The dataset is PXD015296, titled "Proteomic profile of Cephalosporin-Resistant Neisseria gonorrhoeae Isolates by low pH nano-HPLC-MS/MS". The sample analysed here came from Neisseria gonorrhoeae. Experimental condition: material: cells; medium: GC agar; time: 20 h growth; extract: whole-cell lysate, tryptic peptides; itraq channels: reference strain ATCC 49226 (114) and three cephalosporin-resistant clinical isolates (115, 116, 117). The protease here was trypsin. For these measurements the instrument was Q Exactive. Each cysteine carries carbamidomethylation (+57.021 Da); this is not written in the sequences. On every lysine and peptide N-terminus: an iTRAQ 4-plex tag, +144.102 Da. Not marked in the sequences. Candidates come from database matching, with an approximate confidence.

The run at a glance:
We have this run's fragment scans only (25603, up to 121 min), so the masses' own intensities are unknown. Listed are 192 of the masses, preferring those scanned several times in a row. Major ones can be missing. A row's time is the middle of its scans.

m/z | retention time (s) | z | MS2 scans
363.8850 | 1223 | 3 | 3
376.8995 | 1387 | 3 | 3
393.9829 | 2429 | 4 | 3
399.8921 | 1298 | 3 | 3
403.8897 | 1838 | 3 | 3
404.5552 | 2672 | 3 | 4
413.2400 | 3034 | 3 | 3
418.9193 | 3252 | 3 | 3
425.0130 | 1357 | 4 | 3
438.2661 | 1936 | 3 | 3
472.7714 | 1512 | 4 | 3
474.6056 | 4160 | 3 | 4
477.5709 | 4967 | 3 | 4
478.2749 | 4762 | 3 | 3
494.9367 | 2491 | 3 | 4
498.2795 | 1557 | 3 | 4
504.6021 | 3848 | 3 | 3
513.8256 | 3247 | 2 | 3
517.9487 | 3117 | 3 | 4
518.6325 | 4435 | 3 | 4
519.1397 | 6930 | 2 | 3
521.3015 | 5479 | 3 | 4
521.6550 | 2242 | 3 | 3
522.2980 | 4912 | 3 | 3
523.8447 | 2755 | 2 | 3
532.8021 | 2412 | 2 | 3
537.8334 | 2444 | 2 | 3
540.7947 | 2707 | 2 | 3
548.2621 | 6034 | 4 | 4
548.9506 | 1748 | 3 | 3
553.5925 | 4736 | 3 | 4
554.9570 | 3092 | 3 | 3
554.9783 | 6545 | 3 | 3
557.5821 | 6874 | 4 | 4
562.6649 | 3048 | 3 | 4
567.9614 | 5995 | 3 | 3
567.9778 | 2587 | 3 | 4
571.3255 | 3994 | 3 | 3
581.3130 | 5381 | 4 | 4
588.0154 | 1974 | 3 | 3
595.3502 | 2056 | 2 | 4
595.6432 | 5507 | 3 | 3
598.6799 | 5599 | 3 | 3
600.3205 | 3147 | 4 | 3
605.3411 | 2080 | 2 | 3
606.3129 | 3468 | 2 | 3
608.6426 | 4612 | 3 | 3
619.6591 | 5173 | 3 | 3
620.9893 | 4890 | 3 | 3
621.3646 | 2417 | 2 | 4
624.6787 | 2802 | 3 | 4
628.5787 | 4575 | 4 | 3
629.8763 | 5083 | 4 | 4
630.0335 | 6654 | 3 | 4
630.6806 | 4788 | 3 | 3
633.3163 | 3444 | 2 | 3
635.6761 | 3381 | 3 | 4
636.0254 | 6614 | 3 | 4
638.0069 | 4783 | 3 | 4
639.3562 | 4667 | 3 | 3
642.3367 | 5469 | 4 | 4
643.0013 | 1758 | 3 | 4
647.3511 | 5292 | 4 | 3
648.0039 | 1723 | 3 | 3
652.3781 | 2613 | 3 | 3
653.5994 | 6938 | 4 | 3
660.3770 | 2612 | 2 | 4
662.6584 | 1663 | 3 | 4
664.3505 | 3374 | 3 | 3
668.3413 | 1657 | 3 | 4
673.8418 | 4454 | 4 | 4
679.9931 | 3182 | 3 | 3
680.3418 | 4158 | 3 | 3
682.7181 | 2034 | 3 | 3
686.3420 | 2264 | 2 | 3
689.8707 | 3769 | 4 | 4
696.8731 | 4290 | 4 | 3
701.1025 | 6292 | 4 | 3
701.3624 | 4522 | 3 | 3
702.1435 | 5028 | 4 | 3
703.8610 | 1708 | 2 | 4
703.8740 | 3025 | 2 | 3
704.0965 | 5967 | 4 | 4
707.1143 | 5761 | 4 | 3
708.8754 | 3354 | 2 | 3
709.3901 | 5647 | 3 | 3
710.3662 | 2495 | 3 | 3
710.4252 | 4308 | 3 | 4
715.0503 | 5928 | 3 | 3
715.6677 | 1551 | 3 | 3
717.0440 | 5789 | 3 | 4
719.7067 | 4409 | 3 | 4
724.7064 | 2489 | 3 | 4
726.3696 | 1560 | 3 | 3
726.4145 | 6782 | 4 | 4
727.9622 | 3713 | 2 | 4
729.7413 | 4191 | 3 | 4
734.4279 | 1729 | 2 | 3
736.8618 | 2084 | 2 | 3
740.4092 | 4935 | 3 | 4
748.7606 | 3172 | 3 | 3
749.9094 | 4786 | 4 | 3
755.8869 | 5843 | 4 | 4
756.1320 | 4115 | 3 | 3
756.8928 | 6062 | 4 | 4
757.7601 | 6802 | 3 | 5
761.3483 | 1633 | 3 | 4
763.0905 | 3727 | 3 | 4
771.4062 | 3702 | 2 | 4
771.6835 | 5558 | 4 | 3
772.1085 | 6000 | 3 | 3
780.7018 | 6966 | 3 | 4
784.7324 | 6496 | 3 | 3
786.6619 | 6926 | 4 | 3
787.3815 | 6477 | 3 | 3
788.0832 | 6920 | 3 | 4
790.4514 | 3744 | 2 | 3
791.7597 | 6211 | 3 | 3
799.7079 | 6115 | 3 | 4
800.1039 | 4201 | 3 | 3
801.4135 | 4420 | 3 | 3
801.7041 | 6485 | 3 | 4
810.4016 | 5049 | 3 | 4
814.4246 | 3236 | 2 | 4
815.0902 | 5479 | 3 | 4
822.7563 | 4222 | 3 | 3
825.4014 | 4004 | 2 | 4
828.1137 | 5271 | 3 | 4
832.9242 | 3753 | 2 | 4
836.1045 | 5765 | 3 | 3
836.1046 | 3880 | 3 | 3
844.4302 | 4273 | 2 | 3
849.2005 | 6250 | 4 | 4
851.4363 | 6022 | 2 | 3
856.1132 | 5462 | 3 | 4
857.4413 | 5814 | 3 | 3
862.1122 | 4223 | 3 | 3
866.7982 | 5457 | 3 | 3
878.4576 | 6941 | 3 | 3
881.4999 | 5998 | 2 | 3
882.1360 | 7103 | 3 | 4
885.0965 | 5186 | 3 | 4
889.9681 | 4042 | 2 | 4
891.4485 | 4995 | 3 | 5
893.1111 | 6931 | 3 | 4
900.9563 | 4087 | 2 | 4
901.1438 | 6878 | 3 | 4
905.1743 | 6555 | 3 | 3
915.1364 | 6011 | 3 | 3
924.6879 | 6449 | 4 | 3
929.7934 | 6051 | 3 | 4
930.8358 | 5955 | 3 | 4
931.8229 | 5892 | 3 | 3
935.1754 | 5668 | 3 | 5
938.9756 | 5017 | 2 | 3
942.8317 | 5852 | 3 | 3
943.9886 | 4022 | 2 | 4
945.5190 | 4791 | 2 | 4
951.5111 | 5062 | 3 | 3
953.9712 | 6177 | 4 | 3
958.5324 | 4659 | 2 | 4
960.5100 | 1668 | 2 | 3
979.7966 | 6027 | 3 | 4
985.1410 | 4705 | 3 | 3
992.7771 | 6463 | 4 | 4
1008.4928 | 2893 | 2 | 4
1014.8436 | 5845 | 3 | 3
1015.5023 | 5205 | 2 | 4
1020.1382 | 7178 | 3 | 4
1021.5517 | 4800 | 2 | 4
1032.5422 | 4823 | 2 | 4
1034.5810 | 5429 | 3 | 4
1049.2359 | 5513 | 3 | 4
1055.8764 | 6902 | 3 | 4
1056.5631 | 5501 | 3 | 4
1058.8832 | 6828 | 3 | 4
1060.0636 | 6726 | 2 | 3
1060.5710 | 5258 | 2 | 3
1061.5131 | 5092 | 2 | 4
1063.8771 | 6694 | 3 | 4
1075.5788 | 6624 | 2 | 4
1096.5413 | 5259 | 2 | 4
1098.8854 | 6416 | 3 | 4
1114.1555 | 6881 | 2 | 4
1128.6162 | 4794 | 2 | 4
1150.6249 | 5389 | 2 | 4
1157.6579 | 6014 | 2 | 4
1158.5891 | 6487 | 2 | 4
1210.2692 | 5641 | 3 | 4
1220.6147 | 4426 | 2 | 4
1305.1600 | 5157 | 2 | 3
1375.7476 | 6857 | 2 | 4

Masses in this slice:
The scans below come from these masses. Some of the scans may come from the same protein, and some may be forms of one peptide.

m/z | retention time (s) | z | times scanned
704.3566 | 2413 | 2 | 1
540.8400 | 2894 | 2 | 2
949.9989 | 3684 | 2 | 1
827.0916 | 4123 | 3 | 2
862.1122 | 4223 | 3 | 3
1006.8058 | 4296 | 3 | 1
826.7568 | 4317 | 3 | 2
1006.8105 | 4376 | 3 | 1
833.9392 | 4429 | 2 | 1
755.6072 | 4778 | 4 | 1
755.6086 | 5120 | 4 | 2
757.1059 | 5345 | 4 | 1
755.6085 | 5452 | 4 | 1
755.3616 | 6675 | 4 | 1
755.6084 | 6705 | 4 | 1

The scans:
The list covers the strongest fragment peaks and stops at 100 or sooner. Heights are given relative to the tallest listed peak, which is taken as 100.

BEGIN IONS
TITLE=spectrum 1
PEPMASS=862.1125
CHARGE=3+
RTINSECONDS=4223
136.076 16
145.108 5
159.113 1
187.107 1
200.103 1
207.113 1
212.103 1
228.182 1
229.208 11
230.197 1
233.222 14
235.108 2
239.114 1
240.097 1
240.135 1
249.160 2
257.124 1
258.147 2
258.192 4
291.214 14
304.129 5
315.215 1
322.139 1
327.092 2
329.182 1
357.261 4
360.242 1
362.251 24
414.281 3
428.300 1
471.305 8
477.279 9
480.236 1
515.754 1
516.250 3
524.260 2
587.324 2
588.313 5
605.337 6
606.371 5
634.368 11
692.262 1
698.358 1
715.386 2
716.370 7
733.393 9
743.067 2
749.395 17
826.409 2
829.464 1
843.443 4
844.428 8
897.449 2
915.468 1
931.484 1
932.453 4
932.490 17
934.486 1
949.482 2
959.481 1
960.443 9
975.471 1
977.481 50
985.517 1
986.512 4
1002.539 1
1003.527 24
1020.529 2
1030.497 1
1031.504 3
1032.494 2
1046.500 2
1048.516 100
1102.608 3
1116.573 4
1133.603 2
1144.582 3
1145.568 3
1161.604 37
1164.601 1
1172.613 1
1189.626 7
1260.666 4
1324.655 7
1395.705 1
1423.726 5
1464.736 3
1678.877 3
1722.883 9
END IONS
Shortlist:
1) LVGGYDNNALYASVAAQQQDAK (confidence 0.99)
Interpreted peaks: {"y1": 291.214, "y2": 362.251, "y3": 477.279, "y4": 605.337, "y5": 733.393, "y7": 932.490, "y8": 1003.527, "y10": 1189.626, "y11": 1260.666, "y12": 1423.726, "b1": 258.192, "b2": 357.261, "b3": 414.281, "b4": 471.305, "b5": 634.368, "b6": 749.395, "b8": 977.481, "b9": 1048.516, "b10": 1161.604, "b11": 1324.655, "b12": 1395.705, "y4-H2O": 587.324, "y4-NH3": 588.313, "y5-H2O": 715.386, "y5-NH3": 716.370, "y6-H2O": 843.443, "y6-NH3": 844.428, "y7-NH3": 915.468, "y8-H2O": 985.517, "y10-NH3": 1172.613, "b8-NH3": 960.443, "b9-H2O": 1030.497, "b10-NH3": 1144.582, "b13-H2O": 1464.736, "a1": 230.197, "a5": 606.371, "a8": 949.482, "a10": 1133.603, "internal SV-CO": 159.113, "internal SV": 187.107, "internal AQ": 200.103, "internal YA-CO": 207.113, "internal YA": 235.108, "internal QQ": 257.124, "internal YAS-H2O": 304.129, "internal YAS": 322.139, "internal ASVA": 329.182, "immonium Y": 136.076, "whole tag": 145.108}

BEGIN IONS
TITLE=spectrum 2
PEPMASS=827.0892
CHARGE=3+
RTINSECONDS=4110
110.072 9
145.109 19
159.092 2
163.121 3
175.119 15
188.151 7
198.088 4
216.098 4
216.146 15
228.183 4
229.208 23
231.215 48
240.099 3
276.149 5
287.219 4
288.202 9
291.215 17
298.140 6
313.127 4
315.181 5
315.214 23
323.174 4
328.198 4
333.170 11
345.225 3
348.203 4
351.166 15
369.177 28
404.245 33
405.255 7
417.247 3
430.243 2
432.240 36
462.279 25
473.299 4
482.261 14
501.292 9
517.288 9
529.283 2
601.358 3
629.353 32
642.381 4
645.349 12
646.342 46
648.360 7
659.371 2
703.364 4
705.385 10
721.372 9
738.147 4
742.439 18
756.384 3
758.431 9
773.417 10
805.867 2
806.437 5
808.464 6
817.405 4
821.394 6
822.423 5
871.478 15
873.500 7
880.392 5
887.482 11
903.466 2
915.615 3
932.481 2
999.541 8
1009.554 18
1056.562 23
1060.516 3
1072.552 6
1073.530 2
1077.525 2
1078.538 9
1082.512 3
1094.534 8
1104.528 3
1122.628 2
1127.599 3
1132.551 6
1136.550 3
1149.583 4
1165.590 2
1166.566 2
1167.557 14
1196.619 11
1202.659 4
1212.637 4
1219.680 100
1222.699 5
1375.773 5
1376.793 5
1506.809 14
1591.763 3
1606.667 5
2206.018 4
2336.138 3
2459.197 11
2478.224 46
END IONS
Shortlist:
1) AVWQLEQGASDAGTNTGWGNK at M+1 (confidence 0.90)
Interpreted peaks: {"y1": 291.215, "y2": 405.255, "y3": 462.279, "y4": 648.360, "y5": 705.385, "y6": 806.437, "y9": 1078.538, "y10": 1149.583, "y19^2": 1082.512, "b1": 216.146, "b2": 315.214, "b3": 501.292, "b4": 629.353, "b5": 742.439, "b6": 871.478, "b7": 999.541, "b8": 1056.562, "b9": 1127.599, "y9-H2O": 1060.516, "y10-NH3": 1132.551, "b10-H2O": 1196.619, "a1": 188.151, "a2": 287.219, "a3": 473.299, "a4": 601.358, "precursor": 2478.224, "internal GAS-H2O": 198.088, "internal GAS": 216.098, "immonium W": 159.092, "whole tag": 145.109}

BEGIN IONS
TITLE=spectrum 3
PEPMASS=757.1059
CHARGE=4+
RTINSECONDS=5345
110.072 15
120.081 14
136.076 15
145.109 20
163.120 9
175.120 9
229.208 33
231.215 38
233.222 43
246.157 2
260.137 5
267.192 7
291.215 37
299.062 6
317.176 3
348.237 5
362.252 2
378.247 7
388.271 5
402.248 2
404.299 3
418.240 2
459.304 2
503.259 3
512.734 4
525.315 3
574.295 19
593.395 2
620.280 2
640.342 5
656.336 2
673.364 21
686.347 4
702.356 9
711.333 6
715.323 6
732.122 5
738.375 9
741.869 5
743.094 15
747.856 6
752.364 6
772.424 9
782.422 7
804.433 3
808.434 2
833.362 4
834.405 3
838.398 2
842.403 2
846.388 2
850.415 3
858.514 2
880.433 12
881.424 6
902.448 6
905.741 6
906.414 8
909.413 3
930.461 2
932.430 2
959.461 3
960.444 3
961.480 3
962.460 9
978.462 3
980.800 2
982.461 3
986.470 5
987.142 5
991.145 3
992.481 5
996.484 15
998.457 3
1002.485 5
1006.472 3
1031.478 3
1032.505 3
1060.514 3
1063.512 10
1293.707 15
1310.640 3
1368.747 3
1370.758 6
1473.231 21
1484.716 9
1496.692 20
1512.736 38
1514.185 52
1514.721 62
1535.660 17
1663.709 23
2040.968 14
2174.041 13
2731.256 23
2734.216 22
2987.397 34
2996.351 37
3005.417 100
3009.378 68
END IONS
Shortlist:
1) GSVDSADYDHAYDQVVVGAEYDFSK (confidence 0.65)
Interpreted peaks: {"y1": 291.215, "y2": 378.247, "y3": 525.315, "y4": 640.342, "y8": 1060.514, "b4": 503.259, "immonium H": 110.072, "immonium F": 120.081, "immonium Y": 136.076, "whole tag": 145.109}

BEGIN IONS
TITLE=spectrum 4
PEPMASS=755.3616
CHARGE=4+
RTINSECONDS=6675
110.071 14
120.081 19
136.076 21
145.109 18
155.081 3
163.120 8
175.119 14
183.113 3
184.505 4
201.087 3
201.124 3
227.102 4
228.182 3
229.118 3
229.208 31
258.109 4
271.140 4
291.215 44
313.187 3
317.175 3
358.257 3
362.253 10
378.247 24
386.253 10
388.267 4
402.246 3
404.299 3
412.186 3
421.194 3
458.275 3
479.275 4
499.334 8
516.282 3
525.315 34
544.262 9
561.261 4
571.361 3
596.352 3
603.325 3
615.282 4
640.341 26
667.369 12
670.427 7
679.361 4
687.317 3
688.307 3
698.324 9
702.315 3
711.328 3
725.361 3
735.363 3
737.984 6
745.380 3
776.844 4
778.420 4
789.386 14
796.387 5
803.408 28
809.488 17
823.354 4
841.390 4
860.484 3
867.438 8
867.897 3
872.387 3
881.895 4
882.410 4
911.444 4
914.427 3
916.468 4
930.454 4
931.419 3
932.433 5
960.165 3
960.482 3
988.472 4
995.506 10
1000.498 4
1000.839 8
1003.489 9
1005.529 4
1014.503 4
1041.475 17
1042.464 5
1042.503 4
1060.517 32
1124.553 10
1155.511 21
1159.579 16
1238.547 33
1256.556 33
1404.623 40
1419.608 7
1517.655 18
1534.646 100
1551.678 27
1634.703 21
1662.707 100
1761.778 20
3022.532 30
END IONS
Shortlist:
1) GTVNSANHDNTYDQVVVGAEYDFSK (confidence 0.99)
Interpreted peaks: {"y1": 291.215, "y2": 378.247, "y3": 525.315, "y4": 640.341, "y5": 803.408, "y7": 1003.489, "y8": 1060.517, "y9": 1159.579, "y11^2": 679.361, "b3": 402.246, "b4": 516.282, "b5": 603.325, "y6-H2O": 914.427, "y8-H2O": 1042.503, "b11-NH3": 1238.547, "b15-NH3^2": 872.387, "internal GAE": 258.109, "immonium H": 110.071, "immonium F": 120.081, "immonium Y": 136.076, "whole tag": 145.109}

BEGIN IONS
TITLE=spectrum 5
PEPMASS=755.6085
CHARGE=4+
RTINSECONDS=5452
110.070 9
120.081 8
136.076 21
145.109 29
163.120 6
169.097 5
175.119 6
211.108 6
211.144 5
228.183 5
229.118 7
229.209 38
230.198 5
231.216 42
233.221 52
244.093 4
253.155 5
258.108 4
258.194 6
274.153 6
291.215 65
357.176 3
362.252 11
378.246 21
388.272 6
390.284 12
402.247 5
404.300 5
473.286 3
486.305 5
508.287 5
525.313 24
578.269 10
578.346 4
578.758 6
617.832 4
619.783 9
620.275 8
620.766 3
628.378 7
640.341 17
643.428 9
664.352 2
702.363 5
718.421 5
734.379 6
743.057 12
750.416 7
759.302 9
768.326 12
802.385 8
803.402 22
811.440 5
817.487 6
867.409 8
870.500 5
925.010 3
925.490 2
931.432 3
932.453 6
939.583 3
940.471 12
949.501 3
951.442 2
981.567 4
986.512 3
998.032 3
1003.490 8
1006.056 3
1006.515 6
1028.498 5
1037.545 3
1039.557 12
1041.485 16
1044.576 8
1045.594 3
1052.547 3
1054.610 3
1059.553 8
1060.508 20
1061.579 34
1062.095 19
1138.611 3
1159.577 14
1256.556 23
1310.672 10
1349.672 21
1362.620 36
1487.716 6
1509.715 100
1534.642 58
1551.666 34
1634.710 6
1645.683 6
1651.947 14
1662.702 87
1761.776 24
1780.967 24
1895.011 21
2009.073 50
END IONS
Shortlist:
1) GTVNSADHDNTYDQVVVGAEYDFSK (confidence 0.55)
2) GTVDSANHDNTYDQVVVGAEYDFSK (confidence 0.30)
More than one peptide fits the precursor and some of the fragments.
Interpreted peaks for the leading candidate: {"y1": 291.215, "y2": 378.246, "y3": 525.313, "y4": 640.341, "y5": 803.402, "y6": 932.453, "y7": 1003.490, "y8": 1060.508, "y9": 1159.577, "b3": 402.247, "b9": 1041.485, "b10^2": 578.269, "b11": 1256.556, "b13": 1534.642, "b14": 1662.702, "b15": 1761.776, "y3-NH3": 508.287, "y12-H2O^2": 734.379, "b11-H2O^2": 619.783, "b11-NH3^2": 620.275, "b13-NH3^2": 759.302, "b14-NH3": 1645.683, "a14": 1634.710, "internal GAE": 258.108, "internal VGAE": 357.176, "immonium H": 110.070, "immonium F": 120.081, "immonium Y": 136.076, "whole tag": 145.109}

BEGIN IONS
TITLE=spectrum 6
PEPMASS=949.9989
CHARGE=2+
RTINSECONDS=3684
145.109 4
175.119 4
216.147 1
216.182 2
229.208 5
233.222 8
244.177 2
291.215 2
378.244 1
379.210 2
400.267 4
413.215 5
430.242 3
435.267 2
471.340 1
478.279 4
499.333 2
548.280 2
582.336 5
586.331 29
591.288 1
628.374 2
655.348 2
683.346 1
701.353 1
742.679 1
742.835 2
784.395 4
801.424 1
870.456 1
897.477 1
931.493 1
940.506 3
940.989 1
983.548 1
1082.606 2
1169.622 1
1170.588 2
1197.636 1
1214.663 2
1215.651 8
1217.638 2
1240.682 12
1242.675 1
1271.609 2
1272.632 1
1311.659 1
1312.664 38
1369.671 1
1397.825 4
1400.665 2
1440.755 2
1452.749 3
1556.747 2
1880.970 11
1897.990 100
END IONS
Shortlist:
1) VVGVETGSEISDFGSK (confidence 0.90)
Interpreted peaks: {"y1": 291.215, "y2": 378.244, "y3": 435.267, "y4": 582.336, "y6": 784.395, "y7": 897.477, "y11": 1271.609, "y12": 1400.665, "y14": 1556.747, "b1": 244.177, "b3": 400.267, "b4": 499.333, "b5": 628.374, "y9-H2O^2": 548.280, "a1": 216.182, "a4": 471.340, "precursor-H2O^2": 940.989, "whole tag": 145.109}

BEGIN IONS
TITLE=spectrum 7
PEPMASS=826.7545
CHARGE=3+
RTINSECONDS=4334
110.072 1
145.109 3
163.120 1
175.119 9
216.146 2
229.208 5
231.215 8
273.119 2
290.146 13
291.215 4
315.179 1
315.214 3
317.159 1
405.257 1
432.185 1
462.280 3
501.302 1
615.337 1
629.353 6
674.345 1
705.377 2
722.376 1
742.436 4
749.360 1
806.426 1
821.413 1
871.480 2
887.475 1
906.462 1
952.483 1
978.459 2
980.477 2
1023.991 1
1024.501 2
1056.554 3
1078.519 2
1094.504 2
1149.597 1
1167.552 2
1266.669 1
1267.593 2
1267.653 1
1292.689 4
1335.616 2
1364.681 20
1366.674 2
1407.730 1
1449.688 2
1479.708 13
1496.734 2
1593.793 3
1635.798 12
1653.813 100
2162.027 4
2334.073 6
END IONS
Shortlist:
1) AVWQLEQGASDAGTNTGWGNK (confidence 0.90)
Interpreted peaks: {"y1": 291.215, "y2": 405.257, "y3": 462.280, "y5": 705.377, "y6": 806.426, "y14": 1479.708, "b1": 216.146, "b2": 315.214, "b4": 629.353, "b5": 742.436, "b6": 871.480, "b8": 1056.554, "y18-H2O^2": 980.477, "whole tag": 145.109}

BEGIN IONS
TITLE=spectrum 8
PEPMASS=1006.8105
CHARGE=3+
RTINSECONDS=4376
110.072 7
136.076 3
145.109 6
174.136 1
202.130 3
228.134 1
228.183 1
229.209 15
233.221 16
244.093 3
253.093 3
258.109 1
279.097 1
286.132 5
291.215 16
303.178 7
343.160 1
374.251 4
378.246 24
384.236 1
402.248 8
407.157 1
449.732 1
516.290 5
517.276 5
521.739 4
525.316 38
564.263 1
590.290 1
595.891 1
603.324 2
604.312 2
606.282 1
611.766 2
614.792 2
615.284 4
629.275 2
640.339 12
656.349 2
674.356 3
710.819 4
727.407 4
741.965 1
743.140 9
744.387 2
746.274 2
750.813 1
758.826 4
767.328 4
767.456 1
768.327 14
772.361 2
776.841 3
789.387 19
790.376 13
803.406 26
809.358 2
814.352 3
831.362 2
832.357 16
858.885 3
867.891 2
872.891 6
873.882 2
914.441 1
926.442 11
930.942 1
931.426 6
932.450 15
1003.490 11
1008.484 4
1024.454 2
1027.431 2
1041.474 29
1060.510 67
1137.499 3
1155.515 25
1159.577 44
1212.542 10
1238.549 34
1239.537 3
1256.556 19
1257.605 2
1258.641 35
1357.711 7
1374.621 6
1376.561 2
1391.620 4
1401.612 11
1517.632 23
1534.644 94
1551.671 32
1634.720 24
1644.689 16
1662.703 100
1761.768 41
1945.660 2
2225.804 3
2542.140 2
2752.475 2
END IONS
Same neutral mass as scan 4, at another charge, but 38 min earlier. The peaks in common include that scan's y1, y2, y3, y4, y5, y7, y8 and y9.
Shortlist:
1) GTVNSANHDNTYDQVVVGAEYDFSK (confidence 0.90)
Interpreted peaks: {"y1": 291.215, "y2": 378.246, "y3": 525.316, "y4": 640.339, "y5": 803.406, "y6": 932.450, "y7": 1003.490, "y8": 1060.510, "y9": 1159.577, "y10": 1258.641, "y11": 1357.711, "b1": 202.130, "b2": 303.178, "b3": 402.248, "b4": 516.290, "b5": 603.324, "b6": 674.356, "b13^2": 767.328, "b14^2": 831.362, "b18^2": 1008.484, "y6-H2O": 914.441, "b3-H2O": 384.236, "b6-H2O": 656.349, "b10-NH3": 1137.499, "b11-NH3": 1238.549, "b12-NH3": 1401.612, "b13-NH3^2": 758.826, "b14-NH3": 1644.689, "a1": 174.136, "a3": 374.251, "internal VGA": 228.134, "internal GAE": 258.109, "internal DQV": 343.160, "internal YDQ": 407.157, "immonium H": 110.072, "immonium Y": 136.076, "whole tag": 145.109}

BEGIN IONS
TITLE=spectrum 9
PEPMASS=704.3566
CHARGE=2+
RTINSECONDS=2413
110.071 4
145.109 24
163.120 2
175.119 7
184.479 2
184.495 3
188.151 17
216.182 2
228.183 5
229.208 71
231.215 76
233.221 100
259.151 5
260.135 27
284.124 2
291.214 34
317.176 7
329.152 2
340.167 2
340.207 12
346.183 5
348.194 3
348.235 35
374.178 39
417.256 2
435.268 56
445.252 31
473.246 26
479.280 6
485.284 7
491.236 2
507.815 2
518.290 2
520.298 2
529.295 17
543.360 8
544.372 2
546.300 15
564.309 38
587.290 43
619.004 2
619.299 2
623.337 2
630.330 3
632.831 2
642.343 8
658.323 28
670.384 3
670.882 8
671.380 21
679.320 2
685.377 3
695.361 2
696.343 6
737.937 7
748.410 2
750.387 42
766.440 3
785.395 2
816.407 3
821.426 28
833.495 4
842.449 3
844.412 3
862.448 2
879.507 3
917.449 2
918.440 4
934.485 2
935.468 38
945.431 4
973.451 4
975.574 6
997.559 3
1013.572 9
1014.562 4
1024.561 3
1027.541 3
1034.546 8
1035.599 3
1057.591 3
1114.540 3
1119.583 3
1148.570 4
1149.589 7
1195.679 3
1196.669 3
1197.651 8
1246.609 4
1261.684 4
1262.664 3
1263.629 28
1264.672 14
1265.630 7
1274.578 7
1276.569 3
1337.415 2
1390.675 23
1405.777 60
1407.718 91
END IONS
Shortlist:
1) DNVNAWESGK (confidence 0.99)
Interpreted peaks: {"y1": 291.214, "y2": 348.235, "y3": 435.268, "y4": 564.309, "y5": 750.387, "y6": 821.426, "y7": 935.468, "y8": 1034.546, "y9": 1148.570, "b1": 260.135, "b2": 374.178, "b3": 473.246, "b4": 587.290, "b5": 658.323, "b6": 844.412, "b7": 973.451, "y3-H2O": 417.256, "y4-H2O": 546.300, "y7-H2O": 917.449, "y7-NH3": 918.440, "a2": 346.183, "a3": 445.252, "a5": 630.330, "a6": 816.407, "whole tag": 145.109}

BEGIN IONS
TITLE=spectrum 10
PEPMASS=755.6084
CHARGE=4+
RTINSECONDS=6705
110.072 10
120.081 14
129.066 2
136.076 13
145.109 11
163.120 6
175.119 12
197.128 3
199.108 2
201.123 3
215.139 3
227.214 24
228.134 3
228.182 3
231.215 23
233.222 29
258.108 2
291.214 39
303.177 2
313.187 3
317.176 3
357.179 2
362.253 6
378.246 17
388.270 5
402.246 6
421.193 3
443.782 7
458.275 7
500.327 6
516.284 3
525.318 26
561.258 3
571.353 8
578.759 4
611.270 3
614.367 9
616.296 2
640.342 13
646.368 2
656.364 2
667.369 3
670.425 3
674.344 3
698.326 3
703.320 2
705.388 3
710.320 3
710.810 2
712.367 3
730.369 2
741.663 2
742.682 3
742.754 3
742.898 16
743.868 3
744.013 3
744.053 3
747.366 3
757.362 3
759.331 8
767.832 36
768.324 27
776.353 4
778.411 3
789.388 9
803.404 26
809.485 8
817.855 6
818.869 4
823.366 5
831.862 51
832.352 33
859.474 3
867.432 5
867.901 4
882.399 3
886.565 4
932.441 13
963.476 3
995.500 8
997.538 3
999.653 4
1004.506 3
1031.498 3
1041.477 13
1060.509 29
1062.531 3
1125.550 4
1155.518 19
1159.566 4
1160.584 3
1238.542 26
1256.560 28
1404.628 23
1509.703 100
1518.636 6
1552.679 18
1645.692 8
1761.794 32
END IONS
Shortlist:
1) GTVNSADHDNTYDQVVVGAEYDFSK (confidence 0.80)
2) GTVDSANHDNTYDQVVVGAEYDFSK (confidence 0.05)
More than one peptide fits the precursor and some of the fragments.
Interpreted peaks for the leading candidate: {"y1": 291.214, "y2": 378.246, "y3": 525.318, "y4": 640.342, "y5": 803.404, "y6": 932.441, "y8": 1060.509, "y9": 1159.566, "b2": 303.177, "b3": 402.246, "b4": 516.284, "b7": 789.388, "b9": 1041.477, "b10": 1155.518, "b11": 1256.560, "b12^2": 710.320, "b13^2": 767.832, "b14^2": 831.862, "b15": 1761.794, "b11-H2O": 1238.542, "b13-NH3^2": 759.331, "b14-NH3": 1645.692, "internal GA": 129.066, "internal TV": 201.123, "internal QV": 228.134, "internal GAE": 258.108, "internal VGAE": 357.179, "immonium H": 110.072, "immonium F": 120.081, "immonium Y": 136.076, "whole tag": 145.109}

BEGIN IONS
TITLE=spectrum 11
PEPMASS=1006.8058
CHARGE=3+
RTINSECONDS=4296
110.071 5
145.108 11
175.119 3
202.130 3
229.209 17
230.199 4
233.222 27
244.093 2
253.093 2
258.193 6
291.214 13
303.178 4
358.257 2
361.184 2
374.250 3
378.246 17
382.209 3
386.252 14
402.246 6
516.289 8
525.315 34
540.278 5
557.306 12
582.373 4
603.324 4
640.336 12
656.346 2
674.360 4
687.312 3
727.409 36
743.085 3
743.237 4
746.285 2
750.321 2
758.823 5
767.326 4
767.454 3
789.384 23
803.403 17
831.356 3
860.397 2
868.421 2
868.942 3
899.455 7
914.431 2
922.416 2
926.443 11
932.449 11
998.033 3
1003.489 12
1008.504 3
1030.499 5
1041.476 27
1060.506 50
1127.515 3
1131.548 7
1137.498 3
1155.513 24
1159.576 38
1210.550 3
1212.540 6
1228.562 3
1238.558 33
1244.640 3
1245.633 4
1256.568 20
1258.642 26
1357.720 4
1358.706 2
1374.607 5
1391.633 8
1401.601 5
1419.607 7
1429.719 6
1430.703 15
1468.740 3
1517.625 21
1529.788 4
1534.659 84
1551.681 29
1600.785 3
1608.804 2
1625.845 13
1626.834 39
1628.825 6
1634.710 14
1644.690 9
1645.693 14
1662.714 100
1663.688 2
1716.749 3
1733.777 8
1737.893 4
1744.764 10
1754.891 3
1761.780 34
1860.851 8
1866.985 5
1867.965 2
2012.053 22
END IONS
Same precursor as scan 8. The peaks in common include that scan's y4, y5, y6, y7, y8, y9, y10 and y11.
Shortlist:
1) GTVNSANHDNTYDQVVVGAEYDFSK (confidence 0.90)
Interpreted peaks: {"y1": 291.214, "y2": 378.246, "y3": 525.315, "y4": 640.336, "y5": 803.403, "y6": 932.449, "y7": 1003.489, "y8": 1060.506, "y9": 1159.576, "y10": 1258.642, "y11": 1357.720, "y13": 1600.785, "b1": 202.130, "b2": 303.178, "b3": 402.246, "b4": 516.289, "b5": 603.324, "b6": 674.360, "b13^2": 767.326, "b14^2": 831.356, "y6-H2O": 914.431, "y12-NH3": 1468.740, "b6-H2O": 656.346, "b10-NH3": 1137.498, "b11-NH3": 1238.558, "b12-NH3": 1401.601, "b13-NH3^2": 758.823, "b14-NH3": 1644.690, "a3": 374.250, "immonium H": 110.071, "whole tag": 145.108, "b14-NH3 13C": 1645.693}
Likely also present: IQPVGQLTMGDGIPVGER, charge 2, m/z 1006.04; its peaks: y1 175.119, y3 361.184, b2 386.252, y5 557.306, b4 582.373, y7 727.409, b6 767.454, y9 899.455, y10 1030.499, y11 1131.548

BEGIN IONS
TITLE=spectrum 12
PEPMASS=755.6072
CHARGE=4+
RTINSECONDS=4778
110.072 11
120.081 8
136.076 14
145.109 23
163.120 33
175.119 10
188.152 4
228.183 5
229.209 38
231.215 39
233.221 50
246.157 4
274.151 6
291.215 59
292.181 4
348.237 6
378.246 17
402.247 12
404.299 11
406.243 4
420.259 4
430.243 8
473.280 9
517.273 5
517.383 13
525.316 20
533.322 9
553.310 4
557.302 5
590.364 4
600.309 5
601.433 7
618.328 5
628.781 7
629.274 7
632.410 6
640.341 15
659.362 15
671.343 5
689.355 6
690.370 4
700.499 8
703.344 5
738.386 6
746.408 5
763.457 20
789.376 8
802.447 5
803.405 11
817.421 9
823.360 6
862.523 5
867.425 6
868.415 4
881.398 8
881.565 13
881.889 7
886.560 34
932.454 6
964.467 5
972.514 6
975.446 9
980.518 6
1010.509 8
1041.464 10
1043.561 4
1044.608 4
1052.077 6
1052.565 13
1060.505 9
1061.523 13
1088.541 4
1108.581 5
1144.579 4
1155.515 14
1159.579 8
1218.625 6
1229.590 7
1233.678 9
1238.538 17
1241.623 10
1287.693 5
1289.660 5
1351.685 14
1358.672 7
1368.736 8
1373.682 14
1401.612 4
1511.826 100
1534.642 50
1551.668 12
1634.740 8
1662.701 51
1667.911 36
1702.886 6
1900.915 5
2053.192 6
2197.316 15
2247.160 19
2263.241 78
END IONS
Shortlist:
1) GTVDSANHDNTYDQVVVGAEYDFSK (confidence 0.80)
2) GTVNSADHDNTYDQVVVGAEYDFSK (confidence 0.05)
More than one peptide fits the precursor and some of the fragments.
Interpreted peaks for the leading candidate: {"y1": 291.215, "y2": 378.246, "y3": 525.316, "y4": 640.341, "y5": 803.405, "y6": 932.454, "y8": 1060.505, "y9": 1159.579, "b3": 402.247, "b4": 517.273, "b7": 789.376, "b9": 1041.464, "b10": 1155.515, "b11^2": 628.781, "b13": 1534.642, "b14": 1662.701, "b15^2": 881.398, "y10-NH3": 1241.623, "b11-H2O": 1238.538, "b12-H2O": 1401.612, "immonium H": 110.072, "immonium F": 120.081, "immonium Y": 136.076, "whole tag": 145.109}

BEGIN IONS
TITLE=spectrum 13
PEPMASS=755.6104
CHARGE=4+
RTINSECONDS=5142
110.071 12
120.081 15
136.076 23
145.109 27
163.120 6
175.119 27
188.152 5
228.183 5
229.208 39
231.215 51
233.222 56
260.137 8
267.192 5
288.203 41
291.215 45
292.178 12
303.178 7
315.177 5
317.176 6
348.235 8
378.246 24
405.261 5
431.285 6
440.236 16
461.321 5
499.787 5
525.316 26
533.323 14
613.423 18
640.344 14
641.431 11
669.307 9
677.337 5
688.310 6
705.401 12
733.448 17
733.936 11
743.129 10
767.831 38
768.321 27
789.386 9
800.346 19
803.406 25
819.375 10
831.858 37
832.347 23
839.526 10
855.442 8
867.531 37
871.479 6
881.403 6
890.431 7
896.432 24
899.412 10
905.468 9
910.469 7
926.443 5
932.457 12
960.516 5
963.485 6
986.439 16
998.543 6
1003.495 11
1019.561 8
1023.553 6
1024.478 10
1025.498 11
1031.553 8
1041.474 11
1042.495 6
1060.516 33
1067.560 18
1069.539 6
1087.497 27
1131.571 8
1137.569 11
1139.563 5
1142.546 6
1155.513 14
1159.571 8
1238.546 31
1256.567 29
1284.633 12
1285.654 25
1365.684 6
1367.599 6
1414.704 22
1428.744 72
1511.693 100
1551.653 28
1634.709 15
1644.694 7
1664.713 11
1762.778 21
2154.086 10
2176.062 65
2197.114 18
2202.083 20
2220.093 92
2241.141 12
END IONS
Shortlist:
1) GTVNSADHDNTYDQVVVGAEYDFSK (confidence 0.55)
2) GTVDSANHDNTYDQVVVGAEYDFSK (confidence 0.30)
More than one peptide fits the precursor and some of the fragments.
Interpreted peaks for the leading candidate: {"y1": 291.215, "y2": 378.246, "y3": 525.316, "y4": 640.344, "y5": 803.406, "y6": 932.457, "y7": 1003.495, "y8": 1060.516, "y9": 1159.571, "b2": 303.178, "b7": 789.386, "b8": 926.443, "b9": 1041.474, "b10": 1155.513, "b11": 1256.567, "b13^2": 767.831, "b14^2": 831.858, "b15^2": 881.403, "y8-H2O": 1042.495, "y9-NH3": 1142.546, "b11-H2O": 1238.546, "b14-H2O": 1644.694, "immonium H": 110.071, "immonium F": 120.081, "immonium Y": 136.076, "whole tag": 145.109}

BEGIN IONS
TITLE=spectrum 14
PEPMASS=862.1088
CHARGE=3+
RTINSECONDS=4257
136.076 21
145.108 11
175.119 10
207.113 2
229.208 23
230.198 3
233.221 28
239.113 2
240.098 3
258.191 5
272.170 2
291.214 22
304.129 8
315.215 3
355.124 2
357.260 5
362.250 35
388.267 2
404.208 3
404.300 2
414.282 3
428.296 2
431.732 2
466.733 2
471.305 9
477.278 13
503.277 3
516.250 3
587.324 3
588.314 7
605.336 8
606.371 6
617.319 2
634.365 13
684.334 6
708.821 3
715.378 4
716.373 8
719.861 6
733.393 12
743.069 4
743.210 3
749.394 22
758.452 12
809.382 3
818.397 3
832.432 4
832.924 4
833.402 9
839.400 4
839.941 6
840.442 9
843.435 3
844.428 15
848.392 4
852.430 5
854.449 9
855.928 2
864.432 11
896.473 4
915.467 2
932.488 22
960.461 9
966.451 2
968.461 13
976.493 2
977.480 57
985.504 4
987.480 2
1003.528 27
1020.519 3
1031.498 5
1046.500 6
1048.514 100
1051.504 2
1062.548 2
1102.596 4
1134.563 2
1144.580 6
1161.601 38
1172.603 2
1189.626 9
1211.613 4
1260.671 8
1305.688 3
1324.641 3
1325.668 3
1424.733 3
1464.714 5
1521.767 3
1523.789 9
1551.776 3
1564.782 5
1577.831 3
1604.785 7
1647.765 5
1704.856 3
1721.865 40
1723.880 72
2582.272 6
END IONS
The same precursor as scan 1. Shared peaks include scan 1's y2, y3, y4, y5, y7, y8, y10 and y11.
Shortlist:
1) LVGGYDNNALYASVAAQQQDAK (confidence 0.90)
Interpreted peaks: {"y1": 291.214, "y2": 362.250, "y3": 477.278, "y4": 605.336, "y5": 733.393, "y7": 932.488, "y8": 1003.528, "y9": 1102.596, "y10": 1189.626, "y11": 1260.671, "b1": 258.191, "b2": 357.260, "b3": 414.282, "b4": 471.305, "b5": 634.365, "b6": 749.394, "b8": 977.480, "b9": 1048.514, "b10": 1161.601, "b16": 1723.880, "y4-H2O": 587.324, "y4-NH3": 588.314, "y5-H2O": 715.378, "y5-NH3": 716.373, "y6-H2O": 843.435, "y6-NH3": 844.428, "y7-NH3": 915.467, "y10-NH3": 1172.603, "y15-NH3": 1704.856, "b8-NH3": 960.461, "b9-NH3": 1031.498, "b10-NH3": 1144.580, "b13-H2O": 1464.714, "b14-NH3": 1564.782, "a1": 230.198, "a5": 606.371, "a9": 1020.519, "immonium Y": 136.076, "whole tag": 145.108}

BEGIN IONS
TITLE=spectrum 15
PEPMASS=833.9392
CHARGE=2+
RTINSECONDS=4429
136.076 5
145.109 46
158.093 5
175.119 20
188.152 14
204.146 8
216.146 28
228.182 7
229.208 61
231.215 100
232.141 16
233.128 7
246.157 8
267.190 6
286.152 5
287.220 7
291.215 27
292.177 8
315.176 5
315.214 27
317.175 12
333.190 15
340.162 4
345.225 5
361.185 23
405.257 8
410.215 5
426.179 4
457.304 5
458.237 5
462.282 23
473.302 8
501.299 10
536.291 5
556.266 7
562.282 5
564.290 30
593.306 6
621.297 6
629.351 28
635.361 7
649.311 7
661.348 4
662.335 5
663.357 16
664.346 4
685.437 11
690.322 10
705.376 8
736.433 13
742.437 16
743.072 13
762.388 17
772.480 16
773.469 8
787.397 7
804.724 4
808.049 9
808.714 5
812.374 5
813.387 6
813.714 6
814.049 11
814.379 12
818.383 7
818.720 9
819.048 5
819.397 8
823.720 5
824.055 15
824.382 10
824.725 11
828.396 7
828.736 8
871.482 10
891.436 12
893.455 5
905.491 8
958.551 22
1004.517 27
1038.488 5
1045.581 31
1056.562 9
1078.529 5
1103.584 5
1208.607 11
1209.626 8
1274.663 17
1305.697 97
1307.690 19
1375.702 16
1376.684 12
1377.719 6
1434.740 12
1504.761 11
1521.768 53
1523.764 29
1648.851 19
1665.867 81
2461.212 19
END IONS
Shortlist:
1) FTGNVLEISGMAQR (confidence 0.90)
Interpreted peaks: {"y1": 175.119, "y5": 562.282, "y6": 649.311, "y7": 762.388, "y8": 891.436, "y9": 1004.517, "y10": 1103.584, "y12": 1274.663, "y13": 1375.702, "b1": 292.177, "b4": 564.290, "b5": 663.357, "b7": 905.491, "y1-NH3": 158.093, "y2-NH3": 286.152, "a5": 635.361, "whole tag": 145.109}
Likely also present: SEPYSWSGAVLVAR, charge 2, m/z 833.44; its peaks: y2 246.157, y3 345.225, b2 361.185, b3 458.237, b4 621.297, y7 685.437, y9 958.551, y10 1045.581, y12 1305.697, y13 1434.740

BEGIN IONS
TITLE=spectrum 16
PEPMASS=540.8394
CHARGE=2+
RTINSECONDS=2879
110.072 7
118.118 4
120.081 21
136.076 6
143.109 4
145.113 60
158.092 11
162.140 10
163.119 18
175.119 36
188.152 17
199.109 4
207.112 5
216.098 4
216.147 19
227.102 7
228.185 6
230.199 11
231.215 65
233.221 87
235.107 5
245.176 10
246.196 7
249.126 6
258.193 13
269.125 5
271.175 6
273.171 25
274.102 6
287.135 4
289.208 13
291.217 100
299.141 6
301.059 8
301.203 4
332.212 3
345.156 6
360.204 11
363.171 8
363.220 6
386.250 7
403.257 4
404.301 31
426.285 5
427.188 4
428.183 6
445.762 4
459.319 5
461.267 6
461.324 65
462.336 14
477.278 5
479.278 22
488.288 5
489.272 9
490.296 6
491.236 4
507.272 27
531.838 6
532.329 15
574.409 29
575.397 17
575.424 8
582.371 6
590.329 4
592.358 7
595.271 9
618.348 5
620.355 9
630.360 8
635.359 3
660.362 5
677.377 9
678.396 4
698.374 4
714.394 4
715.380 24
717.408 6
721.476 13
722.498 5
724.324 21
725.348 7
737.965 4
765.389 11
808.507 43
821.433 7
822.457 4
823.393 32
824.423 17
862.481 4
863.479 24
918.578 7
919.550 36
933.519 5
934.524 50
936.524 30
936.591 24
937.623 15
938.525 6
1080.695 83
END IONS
Shortlist:
1) QSFIGLK (confidence 0.90)
Interpreted peaks: {"y1": 291.217, "y2": 404.301, "y3": 461.324, "y4": 574.409, "y5": 721.476, "y6": 808.507, "b1": 273.171, "b2": 360.204, "b3": 507.272, "b4": 620.355, "b5": 677.377, "a1": 245.176, "a3": 479.278, "a4": 592.358, "precursor-H2O^2": 531.838, "precursor-NH3^2": 532.329, "immonium F": 120.081}

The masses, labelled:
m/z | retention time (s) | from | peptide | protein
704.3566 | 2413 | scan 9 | DNVNAWESGK | a variant or close relative of porB
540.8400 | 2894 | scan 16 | QSFIGLK | a variant or close relative of porB
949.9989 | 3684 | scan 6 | VVGVETGSEISDFGSK | a variant or close relative of porB
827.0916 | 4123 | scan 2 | AVWQLEQGASDAGTNTGWGNK at M+1 | a variant or close relative of porB
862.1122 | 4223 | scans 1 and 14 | LVGGYDNNALYASVAAQQQDAK | a variant or close relative of porB
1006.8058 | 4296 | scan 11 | GTVNSANHDNTYDQVVVGAEYDFSK | a variant or close relative of porB
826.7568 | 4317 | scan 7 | AVWQLEQGASDAGTNTGWGNK | a variant or close relative of porB
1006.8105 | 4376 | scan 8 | GTVNSANHDNTYDQVVVGAEYDFSK | a variant or close relative of porB
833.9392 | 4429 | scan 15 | FTGNVLEISGMAQR | a variant or close relative of porB
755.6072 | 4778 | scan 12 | GTVDSANHDNTYDQVVVGAEYDFSK (uncertain) | a variant or close relative of porB, if the peptide is right
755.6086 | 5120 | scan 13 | GTVNSADHDNTYDQVVVGAEYDFSK (uncertain) | Porin IB (V5U6S7), if the peptide is right
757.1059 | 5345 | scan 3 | GSVDSADYDHAYDQVVVGAEYDFSK (uncertain) | a variant or close relative of porB, if the peptide is right
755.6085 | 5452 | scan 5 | GTVNSADHDNTYDQVVVGAEYDFSK (uncertain) | Porin IB (V5U6S7), if the peptide is right
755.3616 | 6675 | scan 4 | GTVNSANHDNTYDQVVVGAEYDFSK | a variant or close relative of porB
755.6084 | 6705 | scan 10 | GTVNSADHDNTYDQVVVGAEYDFSK (uncertain) | Porin IB (V5U6S7), if the peptide is right

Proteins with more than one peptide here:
- Scans 1, 2, 4, 6, 7, 8, 9, 11, 14, 15 and 16: 7 peptides of Major outer membrane protein P.IB (porB, P18195) or of its close relatives. Scans 3 and 12 may belong here too.